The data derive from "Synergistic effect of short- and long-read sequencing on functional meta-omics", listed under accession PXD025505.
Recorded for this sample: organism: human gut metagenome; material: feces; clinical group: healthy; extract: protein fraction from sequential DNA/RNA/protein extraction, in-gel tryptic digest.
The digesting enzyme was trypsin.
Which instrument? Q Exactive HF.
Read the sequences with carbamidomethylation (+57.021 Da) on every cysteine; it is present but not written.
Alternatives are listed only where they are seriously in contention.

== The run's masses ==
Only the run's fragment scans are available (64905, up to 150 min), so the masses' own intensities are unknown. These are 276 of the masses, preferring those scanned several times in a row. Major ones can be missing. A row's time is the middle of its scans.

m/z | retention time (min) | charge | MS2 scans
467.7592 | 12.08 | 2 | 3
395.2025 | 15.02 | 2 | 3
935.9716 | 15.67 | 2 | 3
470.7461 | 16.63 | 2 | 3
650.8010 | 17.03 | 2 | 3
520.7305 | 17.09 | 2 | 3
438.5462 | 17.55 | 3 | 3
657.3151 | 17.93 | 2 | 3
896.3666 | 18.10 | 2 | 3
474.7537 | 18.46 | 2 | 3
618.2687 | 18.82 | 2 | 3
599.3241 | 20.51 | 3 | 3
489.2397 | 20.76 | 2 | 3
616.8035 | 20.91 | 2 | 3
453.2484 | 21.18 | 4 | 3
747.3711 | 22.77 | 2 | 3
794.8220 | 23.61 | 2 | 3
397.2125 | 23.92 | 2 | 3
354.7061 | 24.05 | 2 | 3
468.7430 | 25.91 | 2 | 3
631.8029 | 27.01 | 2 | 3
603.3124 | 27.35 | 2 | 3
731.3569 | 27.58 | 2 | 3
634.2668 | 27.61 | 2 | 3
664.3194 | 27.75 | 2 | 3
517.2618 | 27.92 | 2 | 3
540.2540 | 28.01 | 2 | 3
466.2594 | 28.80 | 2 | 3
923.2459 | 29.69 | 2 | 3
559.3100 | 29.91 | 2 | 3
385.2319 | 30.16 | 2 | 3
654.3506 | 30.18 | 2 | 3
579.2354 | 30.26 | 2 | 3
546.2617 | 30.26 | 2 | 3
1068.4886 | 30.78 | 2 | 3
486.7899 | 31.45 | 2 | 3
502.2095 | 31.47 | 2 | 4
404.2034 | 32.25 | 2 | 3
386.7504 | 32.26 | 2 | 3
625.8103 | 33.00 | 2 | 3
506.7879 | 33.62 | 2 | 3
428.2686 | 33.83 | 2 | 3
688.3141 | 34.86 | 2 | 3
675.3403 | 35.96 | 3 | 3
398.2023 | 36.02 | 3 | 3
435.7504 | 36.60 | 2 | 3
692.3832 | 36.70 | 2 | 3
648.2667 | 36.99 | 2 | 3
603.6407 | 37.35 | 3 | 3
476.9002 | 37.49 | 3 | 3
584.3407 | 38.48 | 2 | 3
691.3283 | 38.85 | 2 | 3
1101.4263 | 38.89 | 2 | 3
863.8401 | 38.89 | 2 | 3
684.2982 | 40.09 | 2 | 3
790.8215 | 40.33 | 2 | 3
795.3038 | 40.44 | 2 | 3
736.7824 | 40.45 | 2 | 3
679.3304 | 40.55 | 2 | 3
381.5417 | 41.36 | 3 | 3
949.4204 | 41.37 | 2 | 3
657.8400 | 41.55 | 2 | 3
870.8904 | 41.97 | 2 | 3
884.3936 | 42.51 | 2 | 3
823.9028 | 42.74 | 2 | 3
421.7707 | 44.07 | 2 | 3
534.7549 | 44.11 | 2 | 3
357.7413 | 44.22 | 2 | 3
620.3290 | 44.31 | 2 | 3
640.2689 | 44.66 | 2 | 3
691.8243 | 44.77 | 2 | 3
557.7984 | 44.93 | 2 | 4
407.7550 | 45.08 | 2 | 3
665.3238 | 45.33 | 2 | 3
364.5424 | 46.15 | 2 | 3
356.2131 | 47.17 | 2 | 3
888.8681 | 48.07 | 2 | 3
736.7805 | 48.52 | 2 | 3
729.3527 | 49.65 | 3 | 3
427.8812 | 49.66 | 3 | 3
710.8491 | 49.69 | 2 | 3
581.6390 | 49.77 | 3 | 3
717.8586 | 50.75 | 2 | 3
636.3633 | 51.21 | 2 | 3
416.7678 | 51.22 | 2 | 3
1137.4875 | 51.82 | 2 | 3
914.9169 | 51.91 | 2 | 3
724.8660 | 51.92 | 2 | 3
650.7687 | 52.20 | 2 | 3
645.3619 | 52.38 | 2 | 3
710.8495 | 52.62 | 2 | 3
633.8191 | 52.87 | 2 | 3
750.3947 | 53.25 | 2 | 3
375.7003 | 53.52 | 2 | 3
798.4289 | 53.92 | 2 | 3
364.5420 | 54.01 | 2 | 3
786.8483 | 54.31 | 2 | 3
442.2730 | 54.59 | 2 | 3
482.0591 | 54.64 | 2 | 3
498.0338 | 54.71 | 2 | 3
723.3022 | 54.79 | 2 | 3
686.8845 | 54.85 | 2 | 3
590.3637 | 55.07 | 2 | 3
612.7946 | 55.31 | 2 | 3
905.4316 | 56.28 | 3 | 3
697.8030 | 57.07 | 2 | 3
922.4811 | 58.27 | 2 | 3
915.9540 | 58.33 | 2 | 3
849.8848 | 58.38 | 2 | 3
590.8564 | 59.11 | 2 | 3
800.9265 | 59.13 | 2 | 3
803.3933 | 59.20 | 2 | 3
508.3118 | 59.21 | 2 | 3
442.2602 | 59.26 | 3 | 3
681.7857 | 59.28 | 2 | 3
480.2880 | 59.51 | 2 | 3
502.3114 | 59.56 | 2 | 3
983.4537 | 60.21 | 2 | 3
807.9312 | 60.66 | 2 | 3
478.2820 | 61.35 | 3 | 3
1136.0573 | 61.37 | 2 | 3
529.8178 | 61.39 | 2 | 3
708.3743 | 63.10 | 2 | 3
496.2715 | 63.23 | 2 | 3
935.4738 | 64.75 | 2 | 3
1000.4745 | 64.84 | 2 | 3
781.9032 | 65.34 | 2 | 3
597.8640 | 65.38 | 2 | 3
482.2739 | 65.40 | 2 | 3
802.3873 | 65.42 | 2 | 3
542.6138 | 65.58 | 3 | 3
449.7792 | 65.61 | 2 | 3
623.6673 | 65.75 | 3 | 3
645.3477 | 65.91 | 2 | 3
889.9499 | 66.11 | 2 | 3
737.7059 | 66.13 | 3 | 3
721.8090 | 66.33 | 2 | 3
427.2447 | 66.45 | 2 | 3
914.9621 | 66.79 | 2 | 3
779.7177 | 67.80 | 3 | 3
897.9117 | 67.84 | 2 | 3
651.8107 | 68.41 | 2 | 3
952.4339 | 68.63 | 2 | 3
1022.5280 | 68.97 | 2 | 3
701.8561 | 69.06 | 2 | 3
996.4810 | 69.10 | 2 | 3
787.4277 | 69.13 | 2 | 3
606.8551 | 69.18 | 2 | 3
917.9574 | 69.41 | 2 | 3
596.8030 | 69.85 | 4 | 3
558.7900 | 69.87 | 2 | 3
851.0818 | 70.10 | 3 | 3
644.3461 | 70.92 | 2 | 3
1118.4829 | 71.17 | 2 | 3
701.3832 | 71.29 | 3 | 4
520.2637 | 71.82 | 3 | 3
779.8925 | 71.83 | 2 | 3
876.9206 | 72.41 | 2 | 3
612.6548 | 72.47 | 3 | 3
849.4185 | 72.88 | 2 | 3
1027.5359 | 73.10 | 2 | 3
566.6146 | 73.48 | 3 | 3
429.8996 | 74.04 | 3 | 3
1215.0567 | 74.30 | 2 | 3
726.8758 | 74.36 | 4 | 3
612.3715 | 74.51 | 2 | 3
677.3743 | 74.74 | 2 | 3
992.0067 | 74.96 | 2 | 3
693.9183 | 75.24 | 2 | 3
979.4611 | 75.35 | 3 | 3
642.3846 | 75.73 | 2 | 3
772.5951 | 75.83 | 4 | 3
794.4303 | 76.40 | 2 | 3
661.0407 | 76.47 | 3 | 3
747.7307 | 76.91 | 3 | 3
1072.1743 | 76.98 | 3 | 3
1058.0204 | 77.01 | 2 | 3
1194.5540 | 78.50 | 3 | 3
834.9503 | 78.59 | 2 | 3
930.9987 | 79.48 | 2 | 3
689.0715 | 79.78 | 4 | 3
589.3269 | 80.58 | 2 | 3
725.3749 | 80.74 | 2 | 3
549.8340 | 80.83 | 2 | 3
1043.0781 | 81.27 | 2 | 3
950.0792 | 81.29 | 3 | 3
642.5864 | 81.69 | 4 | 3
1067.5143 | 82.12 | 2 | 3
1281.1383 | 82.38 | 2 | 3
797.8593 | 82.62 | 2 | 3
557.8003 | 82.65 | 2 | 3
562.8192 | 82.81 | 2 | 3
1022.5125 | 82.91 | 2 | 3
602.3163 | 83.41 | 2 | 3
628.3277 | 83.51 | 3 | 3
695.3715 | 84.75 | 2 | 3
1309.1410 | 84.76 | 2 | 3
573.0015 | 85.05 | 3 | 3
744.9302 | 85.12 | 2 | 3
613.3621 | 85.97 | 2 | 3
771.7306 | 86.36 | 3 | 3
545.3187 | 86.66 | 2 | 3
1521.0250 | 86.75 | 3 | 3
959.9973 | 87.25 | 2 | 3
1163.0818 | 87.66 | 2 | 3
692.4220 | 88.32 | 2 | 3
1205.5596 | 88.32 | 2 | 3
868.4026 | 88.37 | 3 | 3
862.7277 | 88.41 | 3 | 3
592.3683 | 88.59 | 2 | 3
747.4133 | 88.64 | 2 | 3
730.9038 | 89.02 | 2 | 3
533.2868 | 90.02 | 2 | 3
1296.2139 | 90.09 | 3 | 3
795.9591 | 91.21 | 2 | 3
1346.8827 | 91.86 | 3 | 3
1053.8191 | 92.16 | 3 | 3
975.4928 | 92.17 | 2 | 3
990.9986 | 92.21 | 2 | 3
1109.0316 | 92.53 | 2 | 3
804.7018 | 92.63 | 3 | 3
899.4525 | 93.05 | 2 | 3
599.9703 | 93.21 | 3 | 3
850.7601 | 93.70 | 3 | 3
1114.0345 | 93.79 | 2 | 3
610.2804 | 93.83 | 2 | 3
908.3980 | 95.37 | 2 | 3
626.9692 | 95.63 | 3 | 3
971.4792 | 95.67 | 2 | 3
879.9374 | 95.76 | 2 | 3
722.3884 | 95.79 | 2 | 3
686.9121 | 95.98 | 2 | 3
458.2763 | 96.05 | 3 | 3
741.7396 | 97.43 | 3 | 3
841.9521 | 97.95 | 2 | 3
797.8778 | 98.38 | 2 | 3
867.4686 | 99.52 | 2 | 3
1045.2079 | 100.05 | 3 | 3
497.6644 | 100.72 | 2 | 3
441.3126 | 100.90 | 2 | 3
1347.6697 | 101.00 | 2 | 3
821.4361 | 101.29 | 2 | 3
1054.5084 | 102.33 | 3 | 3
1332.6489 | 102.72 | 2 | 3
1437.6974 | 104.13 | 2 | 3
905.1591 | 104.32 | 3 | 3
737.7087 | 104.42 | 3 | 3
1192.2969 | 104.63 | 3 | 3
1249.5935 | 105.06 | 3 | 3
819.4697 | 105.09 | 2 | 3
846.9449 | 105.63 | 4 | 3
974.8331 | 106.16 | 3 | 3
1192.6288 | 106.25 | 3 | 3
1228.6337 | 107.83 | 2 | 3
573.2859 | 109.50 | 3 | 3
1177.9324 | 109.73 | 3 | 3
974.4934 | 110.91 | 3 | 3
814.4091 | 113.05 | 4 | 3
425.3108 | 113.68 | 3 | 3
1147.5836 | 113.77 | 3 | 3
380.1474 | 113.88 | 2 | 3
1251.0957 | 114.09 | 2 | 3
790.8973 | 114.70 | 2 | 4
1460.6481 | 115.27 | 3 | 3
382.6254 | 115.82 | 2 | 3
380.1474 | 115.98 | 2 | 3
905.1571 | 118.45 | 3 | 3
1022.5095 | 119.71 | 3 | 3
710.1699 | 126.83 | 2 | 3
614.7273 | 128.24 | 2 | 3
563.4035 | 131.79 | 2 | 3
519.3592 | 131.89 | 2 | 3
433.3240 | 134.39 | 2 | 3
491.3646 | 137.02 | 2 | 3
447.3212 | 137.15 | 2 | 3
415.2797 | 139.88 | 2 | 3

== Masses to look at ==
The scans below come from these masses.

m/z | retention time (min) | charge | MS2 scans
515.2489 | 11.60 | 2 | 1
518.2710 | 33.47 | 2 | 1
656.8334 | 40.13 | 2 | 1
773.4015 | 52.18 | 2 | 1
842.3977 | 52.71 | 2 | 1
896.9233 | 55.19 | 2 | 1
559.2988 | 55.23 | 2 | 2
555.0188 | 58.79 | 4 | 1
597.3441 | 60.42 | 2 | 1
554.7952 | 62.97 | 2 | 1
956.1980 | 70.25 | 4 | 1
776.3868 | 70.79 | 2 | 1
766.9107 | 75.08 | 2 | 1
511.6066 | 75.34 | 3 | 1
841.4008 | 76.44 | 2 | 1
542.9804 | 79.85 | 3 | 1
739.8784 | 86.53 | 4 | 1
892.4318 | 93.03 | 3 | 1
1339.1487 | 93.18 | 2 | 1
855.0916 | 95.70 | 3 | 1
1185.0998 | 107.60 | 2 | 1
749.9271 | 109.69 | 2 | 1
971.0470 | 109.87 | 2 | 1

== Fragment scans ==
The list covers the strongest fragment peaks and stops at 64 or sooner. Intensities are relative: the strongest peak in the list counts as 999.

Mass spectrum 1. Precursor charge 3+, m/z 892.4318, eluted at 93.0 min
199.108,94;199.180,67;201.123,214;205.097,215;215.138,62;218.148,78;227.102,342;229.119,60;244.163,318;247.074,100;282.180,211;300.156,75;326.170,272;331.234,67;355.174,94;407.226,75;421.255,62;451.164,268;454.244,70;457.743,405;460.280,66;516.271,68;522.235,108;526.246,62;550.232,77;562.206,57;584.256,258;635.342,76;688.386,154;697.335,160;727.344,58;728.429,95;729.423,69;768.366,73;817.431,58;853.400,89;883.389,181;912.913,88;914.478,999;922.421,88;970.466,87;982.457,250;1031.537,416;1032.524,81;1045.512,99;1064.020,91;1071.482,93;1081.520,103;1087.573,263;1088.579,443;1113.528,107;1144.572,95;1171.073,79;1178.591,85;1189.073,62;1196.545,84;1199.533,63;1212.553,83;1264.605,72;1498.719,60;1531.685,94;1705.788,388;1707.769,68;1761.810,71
Matches:
  FGMDVVLAHPEGYDVMPEVEEIAK (0.99)
Peak assignments: 201.12 y2-NH3 | 205.10 b2 | 218.15 y2 | 326.17 int. PEV | 331.23 y3 | 421.26 int. VLAH | 451.16 b4 | 457.74 y8^2 | 460.28 y4 | 522.24 a5 | 550.23 b5 | 584.26 int. PEVEE | 688.39 y6 | 697.34 int. PEVEEI | 817.43 y7 | 853.40 y15^2 | 912.91 y16-H2O^2 | 914.48 y8 | 970.47 b9 | 1045.51 y9 | 1144.57 y10 | 1264.61 y23^2 | 1531.69 b14 | 1705.79 y15 | 1761.81 b16

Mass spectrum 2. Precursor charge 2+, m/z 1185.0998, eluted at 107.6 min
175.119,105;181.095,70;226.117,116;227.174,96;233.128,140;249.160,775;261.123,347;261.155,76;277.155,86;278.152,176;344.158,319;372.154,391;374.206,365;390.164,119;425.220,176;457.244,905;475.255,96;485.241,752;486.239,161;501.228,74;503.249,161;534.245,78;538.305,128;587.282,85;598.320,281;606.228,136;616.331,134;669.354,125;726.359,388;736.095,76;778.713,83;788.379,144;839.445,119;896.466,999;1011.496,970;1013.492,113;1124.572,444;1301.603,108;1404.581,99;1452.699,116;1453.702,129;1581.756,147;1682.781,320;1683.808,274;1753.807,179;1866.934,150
Matches:
  EPYILATENDVLN(deam)GLGMLFMK (0.99)
Peak assignments: 227.17 int. IL | 249.16 int. YI-CO | 261.12 y2-NH3 | 277.16 int. YI | 278.15 y2 | 372.15 b3-H2O | 374.21 int. PYI | 390.16 b3 | 425.22 y3 | 475.26 a4 | 485.24 b4-H2O | 503.25 b4 | 538.31 y4 | 598.32 b5-H2O | 616.33 b5 | 669.35 y5 | 726.36 y6 | 839.45 y7 | 896.47 y8 | 1011.50 y9 | 1013.49 b9-H2O | 1124.57 y10 | 1452.70 y13 | 1453.70 y13 iso1 | 1581.76 y14 | 1682.78 y15 | 1683.81 b16-NH3 | 1753.81 y16 | 1866.93 y17

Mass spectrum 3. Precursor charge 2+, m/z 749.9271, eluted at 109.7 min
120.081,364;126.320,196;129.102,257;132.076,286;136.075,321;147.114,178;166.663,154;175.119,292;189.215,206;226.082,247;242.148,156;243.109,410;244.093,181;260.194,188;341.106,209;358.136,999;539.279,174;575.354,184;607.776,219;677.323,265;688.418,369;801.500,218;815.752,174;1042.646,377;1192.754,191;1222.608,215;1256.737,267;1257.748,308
Matches:
  NQDVLQILSDLLK (0.99)
Peak assignments: 129.10 y1-H2O | 147.11 y1 | 226.08 b2-NH3 | 242.15 int. LQ | 243.11 b2 | 244.09 int. QD | 260.19 y2 | 341.11 b3-NH3 | 358.14 b3 | 688.42 y6 | 801.50 y7 | 1042.65 y9 | 1222.61 b11-NH3 | 1256.74 y11 | 1257.75 y11 iso1

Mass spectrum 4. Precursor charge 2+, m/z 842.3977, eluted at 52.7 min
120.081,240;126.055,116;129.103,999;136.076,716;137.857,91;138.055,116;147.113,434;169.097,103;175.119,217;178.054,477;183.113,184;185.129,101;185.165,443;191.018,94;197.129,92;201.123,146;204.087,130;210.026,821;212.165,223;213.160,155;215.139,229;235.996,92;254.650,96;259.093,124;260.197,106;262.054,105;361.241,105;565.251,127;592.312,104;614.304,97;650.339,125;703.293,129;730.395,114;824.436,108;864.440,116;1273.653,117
Matches: unidentified

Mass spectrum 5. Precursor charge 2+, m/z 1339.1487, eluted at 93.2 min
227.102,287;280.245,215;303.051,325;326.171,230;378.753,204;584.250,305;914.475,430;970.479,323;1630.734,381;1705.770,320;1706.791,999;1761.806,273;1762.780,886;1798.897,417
Matches:
  FGMDVVLAHPEGYDVMPEVEEIAK picked at isotope +2 (0.60)
  something unlisted (0.40)
Peak assignments: 584.25 int. PEVEE | 914.48 y8 | 970.48 b9 | 1630.73 b15 | 1705.77 y15 | 1761.81 b16

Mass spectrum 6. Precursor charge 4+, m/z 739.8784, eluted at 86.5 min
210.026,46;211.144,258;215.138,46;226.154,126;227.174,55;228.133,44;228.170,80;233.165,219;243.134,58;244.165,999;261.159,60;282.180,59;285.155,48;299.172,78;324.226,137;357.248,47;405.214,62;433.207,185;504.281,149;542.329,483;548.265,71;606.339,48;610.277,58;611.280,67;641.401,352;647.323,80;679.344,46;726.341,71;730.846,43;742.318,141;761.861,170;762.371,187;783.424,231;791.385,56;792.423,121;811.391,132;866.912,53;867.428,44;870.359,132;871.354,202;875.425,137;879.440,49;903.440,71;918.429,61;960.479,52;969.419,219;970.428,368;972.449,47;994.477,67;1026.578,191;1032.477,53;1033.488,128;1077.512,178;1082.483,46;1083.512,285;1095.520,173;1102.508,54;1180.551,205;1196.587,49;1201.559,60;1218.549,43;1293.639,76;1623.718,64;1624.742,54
Matches:
  VKFEPMDANGEELYKFESTVVGGAIPK picked at isotope +1 (0.45)
  VKFEPMDANGEEIYKFESTVVGGAIPK picked at isotope +1 (0.45)
Mass alone cannot separate the I and L versions.
Peak assignments for the leading candidate: 211.14 b2-NH3 | 226.15 y2-H2O | 228.17 b2 | 244.17 y2 | 282.18 int. AIP | 285.16 int. VGGA | 299.17 int. GGAI | 357.25 y3 | 405.21 int. KFE | 504.28 b4 | 542.33 y6 | 641.40 y7 | 730.85 b13^2 | 918.43 b8 | 1032.48 b9 | 1033.49 b9 iso1 | 1218.55 b11 | 1623.72 b14

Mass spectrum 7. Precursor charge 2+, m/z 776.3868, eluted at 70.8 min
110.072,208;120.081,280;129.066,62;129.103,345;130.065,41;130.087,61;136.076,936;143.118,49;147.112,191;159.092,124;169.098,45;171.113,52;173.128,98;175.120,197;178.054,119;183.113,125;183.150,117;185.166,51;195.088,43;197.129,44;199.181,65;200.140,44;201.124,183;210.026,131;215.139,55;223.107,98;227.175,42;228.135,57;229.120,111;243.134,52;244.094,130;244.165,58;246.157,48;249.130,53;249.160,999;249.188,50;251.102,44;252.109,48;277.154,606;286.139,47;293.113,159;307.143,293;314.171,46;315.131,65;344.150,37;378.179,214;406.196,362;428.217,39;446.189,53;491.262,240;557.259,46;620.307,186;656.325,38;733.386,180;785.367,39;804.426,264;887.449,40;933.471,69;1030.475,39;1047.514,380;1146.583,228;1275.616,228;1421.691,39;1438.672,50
Matches:
  LYEVNEALELACK (0.99)
Peak assignments: 129.10 y1-H2O | 130.09 y1-NH3 | 136.08 immonium Y | 147.11 y1 | 201.12 int. EV-CO | 215.14 int. LE-CO | 229.12 int. EV | 243.13 int. LE | 244.09 int. NE | 249.16 a2 | 277.15 b2 | 293.11 int. YE | 307.14 y2 | 314.17 int. EAL | 315.13 int. NEA | 378.18 y3 | 406.20 b3 | 491.26 y4 | 620.31 y5 | 733.39 y6 | 804.43 y7 | 933.47 y8 | 1030.48 y9-NH3 | 1047.51 y9 | 1146.58 y10 | 1275.62 y11 | 1438.67 y12

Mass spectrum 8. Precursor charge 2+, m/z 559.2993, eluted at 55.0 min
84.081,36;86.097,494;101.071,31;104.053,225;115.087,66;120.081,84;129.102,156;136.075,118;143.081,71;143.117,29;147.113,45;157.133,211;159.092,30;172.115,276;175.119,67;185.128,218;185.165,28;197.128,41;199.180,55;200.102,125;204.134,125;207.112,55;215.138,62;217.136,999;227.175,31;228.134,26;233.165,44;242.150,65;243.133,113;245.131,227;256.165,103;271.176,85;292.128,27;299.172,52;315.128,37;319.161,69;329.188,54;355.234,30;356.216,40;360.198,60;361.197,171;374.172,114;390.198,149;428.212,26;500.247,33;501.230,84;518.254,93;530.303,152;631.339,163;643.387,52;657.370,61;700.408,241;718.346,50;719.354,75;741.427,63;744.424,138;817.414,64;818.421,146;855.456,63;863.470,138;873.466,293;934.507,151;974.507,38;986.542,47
Matches:
  MIELIQADGK (0.50)
  MIELLQADGK (0.50)
Mass alone cannot separate the I and L versions.
Peak assignments for the leading candidate: 84.08 immonium K-NH3 | 86.10 immonium L/I | 101.07 immonium Q | 104.05 immonium M | 129.10 y1-H2O | 147.11 y1 | 199.18 int. LI-CO | 200.10 int. QA | 204.13 y2 | 215.14 int. IE-CO | 217.14 a2 | 227.18 int. LI | 242.15 int. IQ | 243.13 int. IE | 245.13 b2 | 315.13 int. QAD | 319.16 y3 | 355.23 int. LIQ | 356.22 int. IEL | 374.17 b3 | 390.20 y4 | 428.21 int. IQAD | 500.25 y5-H2O | 501.23 y5-NH3 | 518.25 y5 | 631.34 y6 | 744.42 y7 | 855.46 y8-H2O | 873.47 y8 | 986.54 y9
Likely interfering peptide: ALAYGLGIGGAR, charge 2, m/z 559.82; its peaks: 175.12 y1 | 185.13 b2 | 256.17 b3 | 360.20 y4 | 530.30 y6 | 643.39 y7 | 700.41 y8 | 863.47 y9 | 934.51 y10

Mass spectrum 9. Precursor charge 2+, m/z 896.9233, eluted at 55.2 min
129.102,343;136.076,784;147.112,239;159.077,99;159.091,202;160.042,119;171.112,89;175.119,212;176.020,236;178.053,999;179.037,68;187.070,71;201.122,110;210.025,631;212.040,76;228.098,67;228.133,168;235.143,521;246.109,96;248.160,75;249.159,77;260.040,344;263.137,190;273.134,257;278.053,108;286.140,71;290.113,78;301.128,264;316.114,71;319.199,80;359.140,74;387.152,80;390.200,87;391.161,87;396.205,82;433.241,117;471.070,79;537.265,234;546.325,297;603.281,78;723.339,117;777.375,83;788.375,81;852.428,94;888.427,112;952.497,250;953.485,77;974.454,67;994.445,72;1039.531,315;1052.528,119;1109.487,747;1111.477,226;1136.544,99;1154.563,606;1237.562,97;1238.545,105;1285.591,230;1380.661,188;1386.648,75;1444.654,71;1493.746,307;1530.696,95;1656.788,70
Matches:
  VYSGTMN(deam)SGSYVLNATK (0.99)
Peak assignments: 129.10 y1-H2O | 136.08 immonium Y | 147.11 y1 | 228.10 int. SGT-H2O | 235.14 a2 | 246.11 int. SGT | 248.16 y2 | 263.14 b2 | 290.11 int. GTM | 319.20 y3 | 433.24 y4 | 546.33 y5 | 888.43 prec-NH3^2 | 952.50 y9 | 1039.53 y10 | 1136.54 y11-H2O | 1154.56 y11 | 1285.59 y12 | 1386.65 y13 | 1530.70 y15

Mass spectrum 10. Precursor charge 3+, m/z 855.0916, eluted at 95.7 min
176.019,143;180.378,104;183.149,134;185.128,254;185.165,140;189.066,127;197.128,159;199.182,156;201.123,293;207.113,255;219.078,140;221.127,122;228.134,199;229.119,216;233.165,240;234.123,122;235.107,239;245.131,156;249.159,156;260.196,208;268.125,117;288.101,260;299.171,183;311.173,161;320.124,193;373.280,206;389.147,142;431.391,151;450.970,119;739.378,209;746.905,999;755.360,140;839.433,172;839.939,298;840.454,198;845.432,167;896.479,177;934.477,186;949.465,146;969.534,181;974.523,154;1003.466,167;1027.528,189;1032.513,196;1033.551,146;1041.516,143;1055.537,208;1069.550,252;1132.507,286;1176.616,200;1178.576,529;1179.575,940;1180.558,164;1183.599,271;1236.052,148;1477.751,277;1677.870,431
Matches:
  MSSFGDFISLSDVCDKDTALLIK picked at isotope +1 (0.90)
Peak assignments: 219.08 b2 | 260.20 y2 | 288.10 b3-H2O | 373.28 y3 | 739.38 y13^2 | 839.43 y15^2 | 839.94 y15^2 iso1 | 1055.54 y19^2 | 1176.62 y10 | 1477.75 y13 | 1677.87 y15

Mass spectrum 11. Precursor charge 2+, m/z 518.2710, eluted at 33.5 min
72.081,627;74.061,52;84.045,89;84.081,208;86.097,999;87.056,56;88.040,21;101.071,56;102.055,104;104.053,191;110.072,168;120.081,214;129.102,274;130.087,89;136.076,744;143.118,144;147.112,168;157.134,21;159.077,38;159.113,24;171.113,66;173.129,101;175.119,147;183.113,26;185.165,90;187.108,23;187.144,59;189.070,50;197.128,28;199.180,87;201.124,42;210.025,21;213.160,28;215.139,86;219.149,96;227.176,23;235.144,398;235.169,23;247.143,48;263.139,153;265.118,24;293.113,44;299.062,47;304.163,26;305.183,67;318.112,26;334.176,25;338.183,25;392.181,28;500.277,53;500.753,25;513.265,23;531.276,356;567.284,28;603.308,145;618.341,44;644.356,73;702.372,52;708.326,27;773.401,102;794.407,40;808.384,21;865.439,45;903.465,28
Matches:
  VYEIPEGTK (0.98)
Peak assignments: 72.08 immonium V | 74.06 immonium T | 84.05 immonium E-H2O | 84.08 immonium K-NH3 | 86.10 immonium L/I | 102.06 immonium E | 129.10 y1-H2O | 130.09 y1-NH3 | 136.08 immonium Y | 147.11 y1 | 159.08 int. GT | 235.14 a2 | 263.14 b2 | 265.12 int. YE-CO | 293.11 int. YE | 305.18 y3 | 392.18 b3 | 513.27 y5-H2O | 531.28 y5 | 644.36 y6 | 773.40 y7

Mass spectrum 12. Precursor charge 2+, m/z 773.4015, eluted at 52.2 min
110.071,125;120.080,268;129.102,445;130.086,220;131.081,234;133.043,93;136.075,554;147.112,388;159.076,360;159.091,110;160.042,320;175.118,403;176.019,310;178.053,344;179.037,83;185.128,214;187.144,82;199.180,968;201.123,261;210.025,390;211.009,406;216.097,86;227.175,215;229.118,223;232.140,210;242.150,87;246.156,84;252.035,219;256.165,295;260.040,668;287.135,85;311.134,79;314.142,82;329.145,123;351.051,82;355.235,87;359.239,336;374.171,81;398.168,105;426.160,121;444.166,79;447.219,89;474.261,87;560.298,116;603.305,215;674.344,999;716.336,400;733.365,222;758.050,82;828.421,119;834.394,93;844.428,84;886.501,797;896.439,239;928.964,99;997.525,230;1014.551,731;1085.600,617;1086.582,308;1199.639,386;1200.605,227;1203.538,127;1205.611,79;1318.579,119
Matches:
  SASTNAQLVAEDIAR (0.90)
Peak assignments: 131.08 a2 | 159.08 b2 | 175.12 y1 | 246.16 y2 | 287.14 int. TNA | 329.15 b4-H2O | 359.24 y3 | 444.17 b5-NH3 | 474.26 y4 | 603.31 y5 | 674.34 y6 | 886.50 y8 | 997.53 y9-NH3 | 1014.55 y9 | 1085.60 y10 | 1199.64 y11

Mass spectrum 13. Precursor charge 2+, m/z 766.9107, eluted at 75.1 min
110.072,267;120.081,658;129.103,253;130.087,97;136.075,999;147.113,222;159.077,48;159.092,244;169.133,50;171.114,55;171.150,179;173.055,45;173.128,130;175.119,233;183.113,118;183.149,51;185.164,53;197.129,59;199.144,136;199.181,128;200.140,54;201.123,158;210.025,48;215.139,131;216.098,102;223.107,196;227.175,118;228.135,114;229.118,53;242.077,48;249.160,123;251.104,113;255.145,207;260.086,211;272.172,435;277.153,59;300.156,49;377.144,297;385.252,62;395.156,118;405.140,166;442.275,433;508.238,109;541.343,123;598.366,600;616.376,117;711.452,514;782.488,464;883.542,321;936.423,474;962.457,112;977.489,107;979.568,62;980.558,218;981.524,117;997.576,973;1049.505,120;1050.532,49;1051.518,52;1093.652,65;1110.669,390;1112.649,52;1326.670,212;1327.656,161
Matches:
  GDSYLNTALGVGLPR (0.99)
Peak assignments: 136.08 immonium Y | 171.11 int. LG | 173.06 b2 | 175.12 y1 | 200.14 int. LN-CO | 216.10 int. NT | 223.11 int. SY-CO | 228.14 int. LN | 242.08 b3-H2O | 249.16 int. YL-CO | 251.10 int. SY | 255.15 y2-NH3 | 260.09 b3 | 272.17 y2 | 277.15 int. YL | 385.25 y3 | 405.14 b4-H2O | 442.28 y4 | 541.34 y5 | 598.37 y6 | 711.45 y7 | 782.49 y8 | 883.54 y9 | 979.57 y10-H2O | 980.56 y10-NH3 | 997.58 y10 | 1110.67 y11

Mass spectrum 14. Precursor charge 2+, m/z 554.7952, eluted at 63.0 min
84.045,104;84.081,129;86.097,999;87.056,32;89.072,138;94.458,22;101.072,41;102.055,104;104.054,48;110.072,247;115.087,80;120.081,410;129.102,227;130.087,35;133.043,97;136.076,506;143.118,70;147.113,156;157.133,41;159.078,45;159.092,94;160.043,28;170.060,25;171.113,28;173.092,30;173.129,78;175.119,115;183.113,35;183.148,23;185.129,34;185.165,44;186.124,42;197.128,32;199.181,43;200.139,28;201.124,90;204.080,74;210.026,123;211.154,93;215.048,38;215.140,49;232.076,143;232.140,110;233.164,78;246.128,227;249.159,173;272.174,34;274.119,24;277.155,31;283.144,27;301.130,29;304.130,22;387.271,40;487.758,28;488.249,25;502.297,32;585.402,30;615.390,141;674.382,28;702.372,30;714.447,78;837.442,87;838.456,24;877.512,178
Matches:
  ACYVLDVIR (0.99)
Peak assignments: 86.10 immonium L/I | 133.04 immonium C(cam) | 136.08 immonium Y | 175.12 y1 | 204.08 a2 | 232.08 b2 | 387.27 y3 | 502.30 y4 | 615.39 y5 | 714.45 y6 | 877.51 y7

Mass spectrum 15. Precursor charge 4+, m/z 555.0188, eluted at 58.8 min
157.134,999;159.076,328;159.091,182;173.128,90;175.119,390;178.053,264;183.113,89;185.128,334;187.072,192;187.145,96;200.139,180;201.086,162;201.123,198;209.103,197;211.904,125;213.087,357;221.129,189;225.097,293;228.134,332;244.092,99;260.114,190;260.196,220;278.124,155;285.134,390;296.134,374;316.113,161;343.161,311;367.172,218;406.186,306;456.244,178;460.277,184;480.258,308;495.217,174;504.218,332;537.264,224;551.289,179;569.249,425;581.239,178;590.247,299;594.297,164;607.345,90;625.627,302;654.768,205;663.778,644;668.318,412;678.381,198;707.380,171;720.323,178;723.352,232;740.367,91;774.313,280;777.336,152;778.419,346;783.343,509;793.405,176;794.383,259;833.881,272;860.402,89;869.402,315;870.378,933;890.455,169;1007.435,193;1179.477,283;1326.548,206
Matches:
  AIASHALNIFGDHSDVYACR (0.99)
Peak assignments: 157.13 a2 | 159.08 int. AS | 175.12 y1 | 185.13 b2 | 200.14 int. LN-CO | 209.10 int. HA | 225.10 int. SH | 228.13 int. LN | 278.12 int. ASH-H2O | 296.13 int. ASH | 367.17 int. ASHA | 406.19 y3 | 480.26 b5 | 495.22 y8-H2O^2 | 504.22 y8^2 | 551.29 b6 | 569.25 y4 | 581.24 y10-H2O^2 | 590.25 y10^2 | 625.63 y16^3 | 654.77 y11-H2O^2 | 663.78 y11^2 | 668.32 y5 | 720.32 y12^2 | 777.34 y13^2 | 778.42 b8 | 783.34 y6 | 833.88 y14^2 | 860.40 y15-H2O^2 | 869.40 y15^2 | 870.38 y7 | 1007.44 y8 | 1179.48 y10 | 1326.55 y11
Likely interfering peptide: FHPDYNPDAFAEIK, charge 3, m/z 555.26; its peaks: 260.20 y2 | 285.13 b2 | 460.28 y4 | 607.35 y5 | 678.38 y6 | 793.41 y7 | 890.46 y8

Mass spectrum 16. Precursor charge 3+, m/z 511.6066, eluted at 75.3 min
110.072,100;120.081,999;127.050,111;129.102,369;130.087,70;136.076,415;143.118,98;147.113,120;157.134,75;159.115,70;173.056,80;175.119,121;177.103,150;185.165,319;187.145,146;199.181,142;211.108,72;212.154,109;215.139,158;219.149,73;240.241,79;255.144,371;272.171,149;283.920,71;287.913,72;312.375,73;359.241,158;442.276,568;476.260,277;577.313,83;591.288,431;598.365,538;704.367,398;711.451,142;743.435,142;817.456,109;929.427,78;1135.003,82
The same neutral mass as scan 13, at another charge and at about the same time. Shared peaks include scan 13's b2, y1, y2, y4, y6 and y7.
Matches:
  GDSYLNTALGVGLPR (0.90)
Peak assignments: 136.08 immonium Y | 173.06 b2 | 175.12 y1 | 255.14 y2-NH3 | 272.17 y2 | 442.28 y4 | 598.37 y6 | 711.45 y7

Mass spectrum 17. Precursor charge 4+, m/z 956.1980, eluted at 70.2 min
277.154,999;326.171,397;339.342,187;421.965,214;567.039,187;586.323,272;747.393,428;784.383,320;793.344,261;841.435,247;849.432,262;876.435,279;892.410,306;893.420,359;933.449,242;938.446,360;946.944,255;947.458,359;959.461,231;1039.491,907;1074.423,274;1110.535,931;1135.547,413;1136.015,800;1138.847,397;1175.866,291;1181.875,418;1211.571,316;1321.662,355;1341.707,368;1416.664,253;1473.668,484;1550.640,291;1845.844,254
Matches:
  YIEGAMDAHNTFEAPEVVDEKDFTAYENTQTGVK picked at isotope +2 (0.90)
Peak assignments: 277.15 b2 | 326.17 int. PEV | 747.39 y7 | 876.44 y8 | 1039.49 y9 | 1110.54 y10 | 1135.55 y20^2 | 1138.85 y31^3 | 1181.88 y32^3 | 1211.57 y11 | 1416.66 y25^2 | 1473.67 y13 | 1550.64 b14 | 1845.84 y16

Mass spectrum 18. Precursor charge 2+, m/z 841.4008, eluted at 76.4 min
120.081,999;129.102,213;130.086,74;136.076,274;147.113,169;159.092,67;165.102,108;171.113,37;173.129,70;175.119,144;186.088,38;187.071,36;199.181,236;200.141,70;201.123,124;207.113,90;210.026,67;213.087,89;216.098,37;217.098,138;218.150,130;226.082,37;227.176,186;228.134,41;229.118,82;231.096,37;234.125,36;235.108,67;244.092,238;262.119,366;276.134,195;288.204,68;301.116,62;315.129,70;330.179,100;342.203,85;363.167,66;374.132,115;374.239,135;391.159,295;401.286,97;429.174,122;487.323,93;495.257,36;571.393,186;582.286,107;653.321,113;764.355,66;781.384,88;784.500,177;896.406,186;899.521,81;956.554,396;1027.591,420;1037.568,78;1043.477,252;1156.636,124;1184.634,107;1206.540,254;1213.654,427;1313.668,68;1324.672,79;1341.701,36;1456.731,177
Matches:
  LSFQYFDQASNSFK (0.99)
Peak assignments: 120.08 immonium F | 129.10 y1-H2O | 130.09 y1-NH3 | 136.08 immonium Y | 147.11 y1 | 173.13 a2 | 201.12 b2 | 315.13 int. DQA | 330.18 b3-H2O | 363.17 int. SFQ | 391.16 int. FDQ | 495.26 y4 | 582.29 y5 | 653.32 y6 | 764.36 y7-NH3 | 781.38 y7 | 896.41 y8 | 1043.48 y9 | 1206.54 y10
Likely interfering peptide: LLDQGEAGDNVGLLLR, charge 2, m/z 841.96; its peaks: 175.12 y1 | 227.18 b2 | 288.20 y2 | 342.20 b3 | 401.29 y3 | 571.39 y5 | 784.50 y7 | 956.55 y9 | 1027.59 y10 | 1156.64 y11 | 1213.65 y12 | 1341.70 y13 | 1456.73 y14

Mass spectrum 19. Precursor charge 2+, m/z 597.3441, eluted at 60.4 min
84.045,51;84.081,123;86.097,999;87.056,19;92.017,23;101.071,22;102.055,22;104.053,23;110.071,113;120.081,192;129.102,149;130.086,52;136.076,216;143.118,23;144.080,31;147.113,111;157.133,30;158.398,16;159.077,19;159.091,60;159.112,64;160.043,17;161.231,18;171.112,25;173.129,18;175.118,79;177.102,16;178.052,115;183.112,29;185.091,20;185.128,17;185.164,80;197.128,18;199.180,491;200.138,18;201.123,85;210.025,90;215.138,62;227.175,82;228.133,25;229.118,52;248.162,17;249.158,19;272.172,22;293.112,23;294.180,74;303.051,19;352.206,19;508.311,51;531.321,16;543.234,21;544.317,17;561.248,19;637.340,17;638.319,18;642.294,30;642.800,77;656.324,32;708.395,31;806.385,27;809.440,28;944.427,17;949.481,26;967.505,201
Matches:
  LIGTTAETIFK (0.99)
Peak assignments: 84.05 immonium E-H2O | 84.08 immonium K-NH3 | 86.10 immonium L/I | 102.06 immonium E | 120.08 immonium F | 129.10 y1-H2O | 130.09 y1-NH3 | 143.12 int. IG-CO | 147.11 y1 | 159.08 int. GT | 171.11 int. IG | 197.13 int. TI-H2O | 199.18 a2 | 215.14 int. TI | 227.18 b2 | 294.18 y2 | 508.31 y4 | 708.40 y6 | 809.44 y7 | 967.51 y9

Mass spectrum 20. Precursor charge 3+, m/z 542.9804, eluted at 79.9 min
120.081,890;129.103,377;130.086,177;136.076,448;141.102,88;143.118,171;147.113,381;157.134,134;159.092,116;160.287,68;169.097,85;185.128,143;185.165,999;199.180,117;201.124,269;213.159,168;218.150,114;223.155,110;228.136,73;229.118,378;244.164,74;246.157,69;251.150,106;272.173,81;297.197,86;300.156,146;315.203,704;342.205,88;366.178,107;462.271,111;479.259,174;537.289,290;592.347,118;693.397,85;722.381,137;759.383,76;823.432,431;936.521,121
Matches:
  VLLDIHITPYFPAK (0.99)
Peak assignments: 120.08 immonium F | 129.10 y1-H2O | 130.09 y1-NH3 | 136.08 immonium Y | 141.10 int. PA-CO | 147.11 y1 | 169.10 int. PA | 185.17 a2 | 201.12 y2-NH3 | 213.16 b2 | 218.15 y2 | 223.16 int. IH-CO | 229.12 int. LD | 251.15 int. IH | 315.20 y3 | 366.18 int. DIH | 462.27 y4 | 479.26 int. LDIH | 537.29 y9^2 | 722.38 y6 | 823.43 y7 | 936.52 y8

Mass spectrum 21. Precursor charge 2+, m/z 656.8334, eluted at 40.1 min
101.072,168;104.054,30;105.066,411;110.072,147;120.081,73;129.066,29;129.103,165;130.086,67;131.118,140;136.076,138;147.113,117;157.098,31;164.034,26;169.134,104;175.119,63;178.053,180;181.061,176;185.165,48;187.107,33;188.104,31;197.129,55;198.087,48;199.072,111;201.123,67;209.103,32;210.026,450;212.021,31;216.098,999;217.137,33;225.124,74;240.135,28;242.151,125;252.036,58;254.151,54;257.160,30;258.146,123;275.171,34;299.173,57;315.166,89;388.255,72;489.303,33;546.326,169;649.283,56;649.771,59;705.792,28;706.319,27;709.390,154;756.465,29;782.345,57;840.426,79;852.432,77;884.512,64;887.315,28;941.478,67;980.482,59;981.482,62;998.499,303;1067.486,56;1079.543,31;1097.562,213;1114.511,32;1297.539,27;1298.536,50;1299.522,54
Matches:
  SQVGTMYAT(fo)KAK (0.70)
  SQVGTMYATK(fo)AK (0.15)
Same sequence; the site is what is uncertain.
Peak assignments for the leading candidate: 101.07 immonium Q | 104.05 immonium M | 129.10 y1-H2O | 130.09 y1-NH3 | 136.08 immonium Y | 147.11 y1 | 157.10 int. VG | 188.10 a2 | 198.09 b2-H2O | 199.07 b2-NH3 | 201.12 y2-NH3 | 216.10 b2 | 240.14 int. T(fo)K-H2O | 258.15 int. T(fo)K | 315.17 b3 | 546.33 y5 | 709.39 y6 | 840.43 y7 | 941.48 y8 | 980.48 y9-H2O | 981.48 y9-H2O iso1 | 998.50 y9 | 1097.56 y10

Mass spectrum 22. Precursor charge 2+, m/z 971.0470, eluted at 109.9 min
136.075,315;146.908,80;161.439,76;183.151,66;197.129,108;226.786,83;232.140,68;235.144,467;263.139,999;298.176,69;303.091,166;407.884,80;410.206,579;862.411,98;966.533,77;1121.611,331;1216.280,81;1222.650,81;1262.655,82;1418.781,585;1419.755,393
Matches:
  VYFLPVTPFFVEEIIK (0.90)
Peak assignments: 136.08 immonium Y | 197.13 int. PV | 235.14 a2 | 263.14 b2 | 298.18 int. PVT | 410.21 b3 | 1121.61 y9 | 1222.65 y10 | 1418.78 y12

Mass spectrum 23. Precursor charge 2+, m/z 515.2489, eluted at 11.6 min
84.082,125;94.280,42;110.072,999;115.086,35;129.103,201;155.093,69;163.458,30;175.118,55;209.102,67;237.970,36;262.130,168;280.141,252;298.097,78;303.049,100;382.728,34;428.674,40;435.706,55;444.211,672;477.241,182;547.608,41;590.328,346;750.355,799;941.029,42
Matches:
  AAHCISNTR (0.99)
Peak assignments: 110.07 immonium H | 115.09 a2 | 175.12 y1 | 209.10 int. AH | 262.13 b3-H2O | 280.14 b3 | 298.10 int. HC | 444.21 y7^2 | 477.24 y4 | 590.33 y5 | 750.36 y6

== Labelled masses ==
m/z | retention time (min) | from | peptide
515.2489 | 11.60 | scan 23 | AAHCISNTR
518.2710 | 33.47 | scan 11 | VYEIPEGTK
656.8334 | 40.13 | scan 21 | SQVGTMYAT(fo)KAK (site uncertain)
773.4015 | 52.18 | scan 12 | SASTNAQLVAEDIAR
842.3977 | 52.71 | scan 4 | not assigned
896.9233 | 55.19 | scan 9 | VYSGTMN(deam)SGSYVLNATK
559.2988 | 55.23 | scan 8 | MIELIQADGK (I or L uncertain)
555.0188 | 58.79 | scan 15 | AIASHALNIFGDHSDVYACR
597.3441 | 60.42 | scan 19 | LIGTTAETIFK
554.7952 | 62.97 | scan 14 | ACYVLDVIR
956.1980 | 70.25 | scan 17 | YIEGAMDAHNTFEAPEVVDEKDFTAYENTQTGVK picked at isotope +2
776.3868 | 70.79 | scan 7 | LYEVNEALELACK
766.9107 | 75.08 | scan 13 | GDSYLNTALGVGLPR
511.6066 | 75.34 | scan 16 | GDSYLNTALGVGLPR
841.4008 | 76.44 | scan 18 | LSFQYFDQASNSFK
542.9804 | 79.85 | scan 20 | VLLDIHITPYFPAK
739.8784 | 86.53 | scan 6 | VKFEPMDANGEELYKFESTVVGGAIPK picked at isotope +1 (I or L uncertain)
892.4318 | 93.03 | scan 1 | FGMDVVLAHPEGYDVMPEVEEIAK
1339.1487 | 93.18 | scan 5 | FGMDVVLAHPEGYDVMPEVEEIAK picked at isotope +2 (uncertain)
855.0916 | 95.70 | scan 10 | MSSFGDFISLSDVCDKDTALLIK picked at isotope +1
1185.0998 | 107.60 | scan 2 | EPYILATENDVLN(deam)GLGMLFMK
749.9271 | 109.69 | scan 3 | NQDVLQILSDLLK
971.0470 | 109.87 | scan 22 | VYFLPVTPFFVEEIIK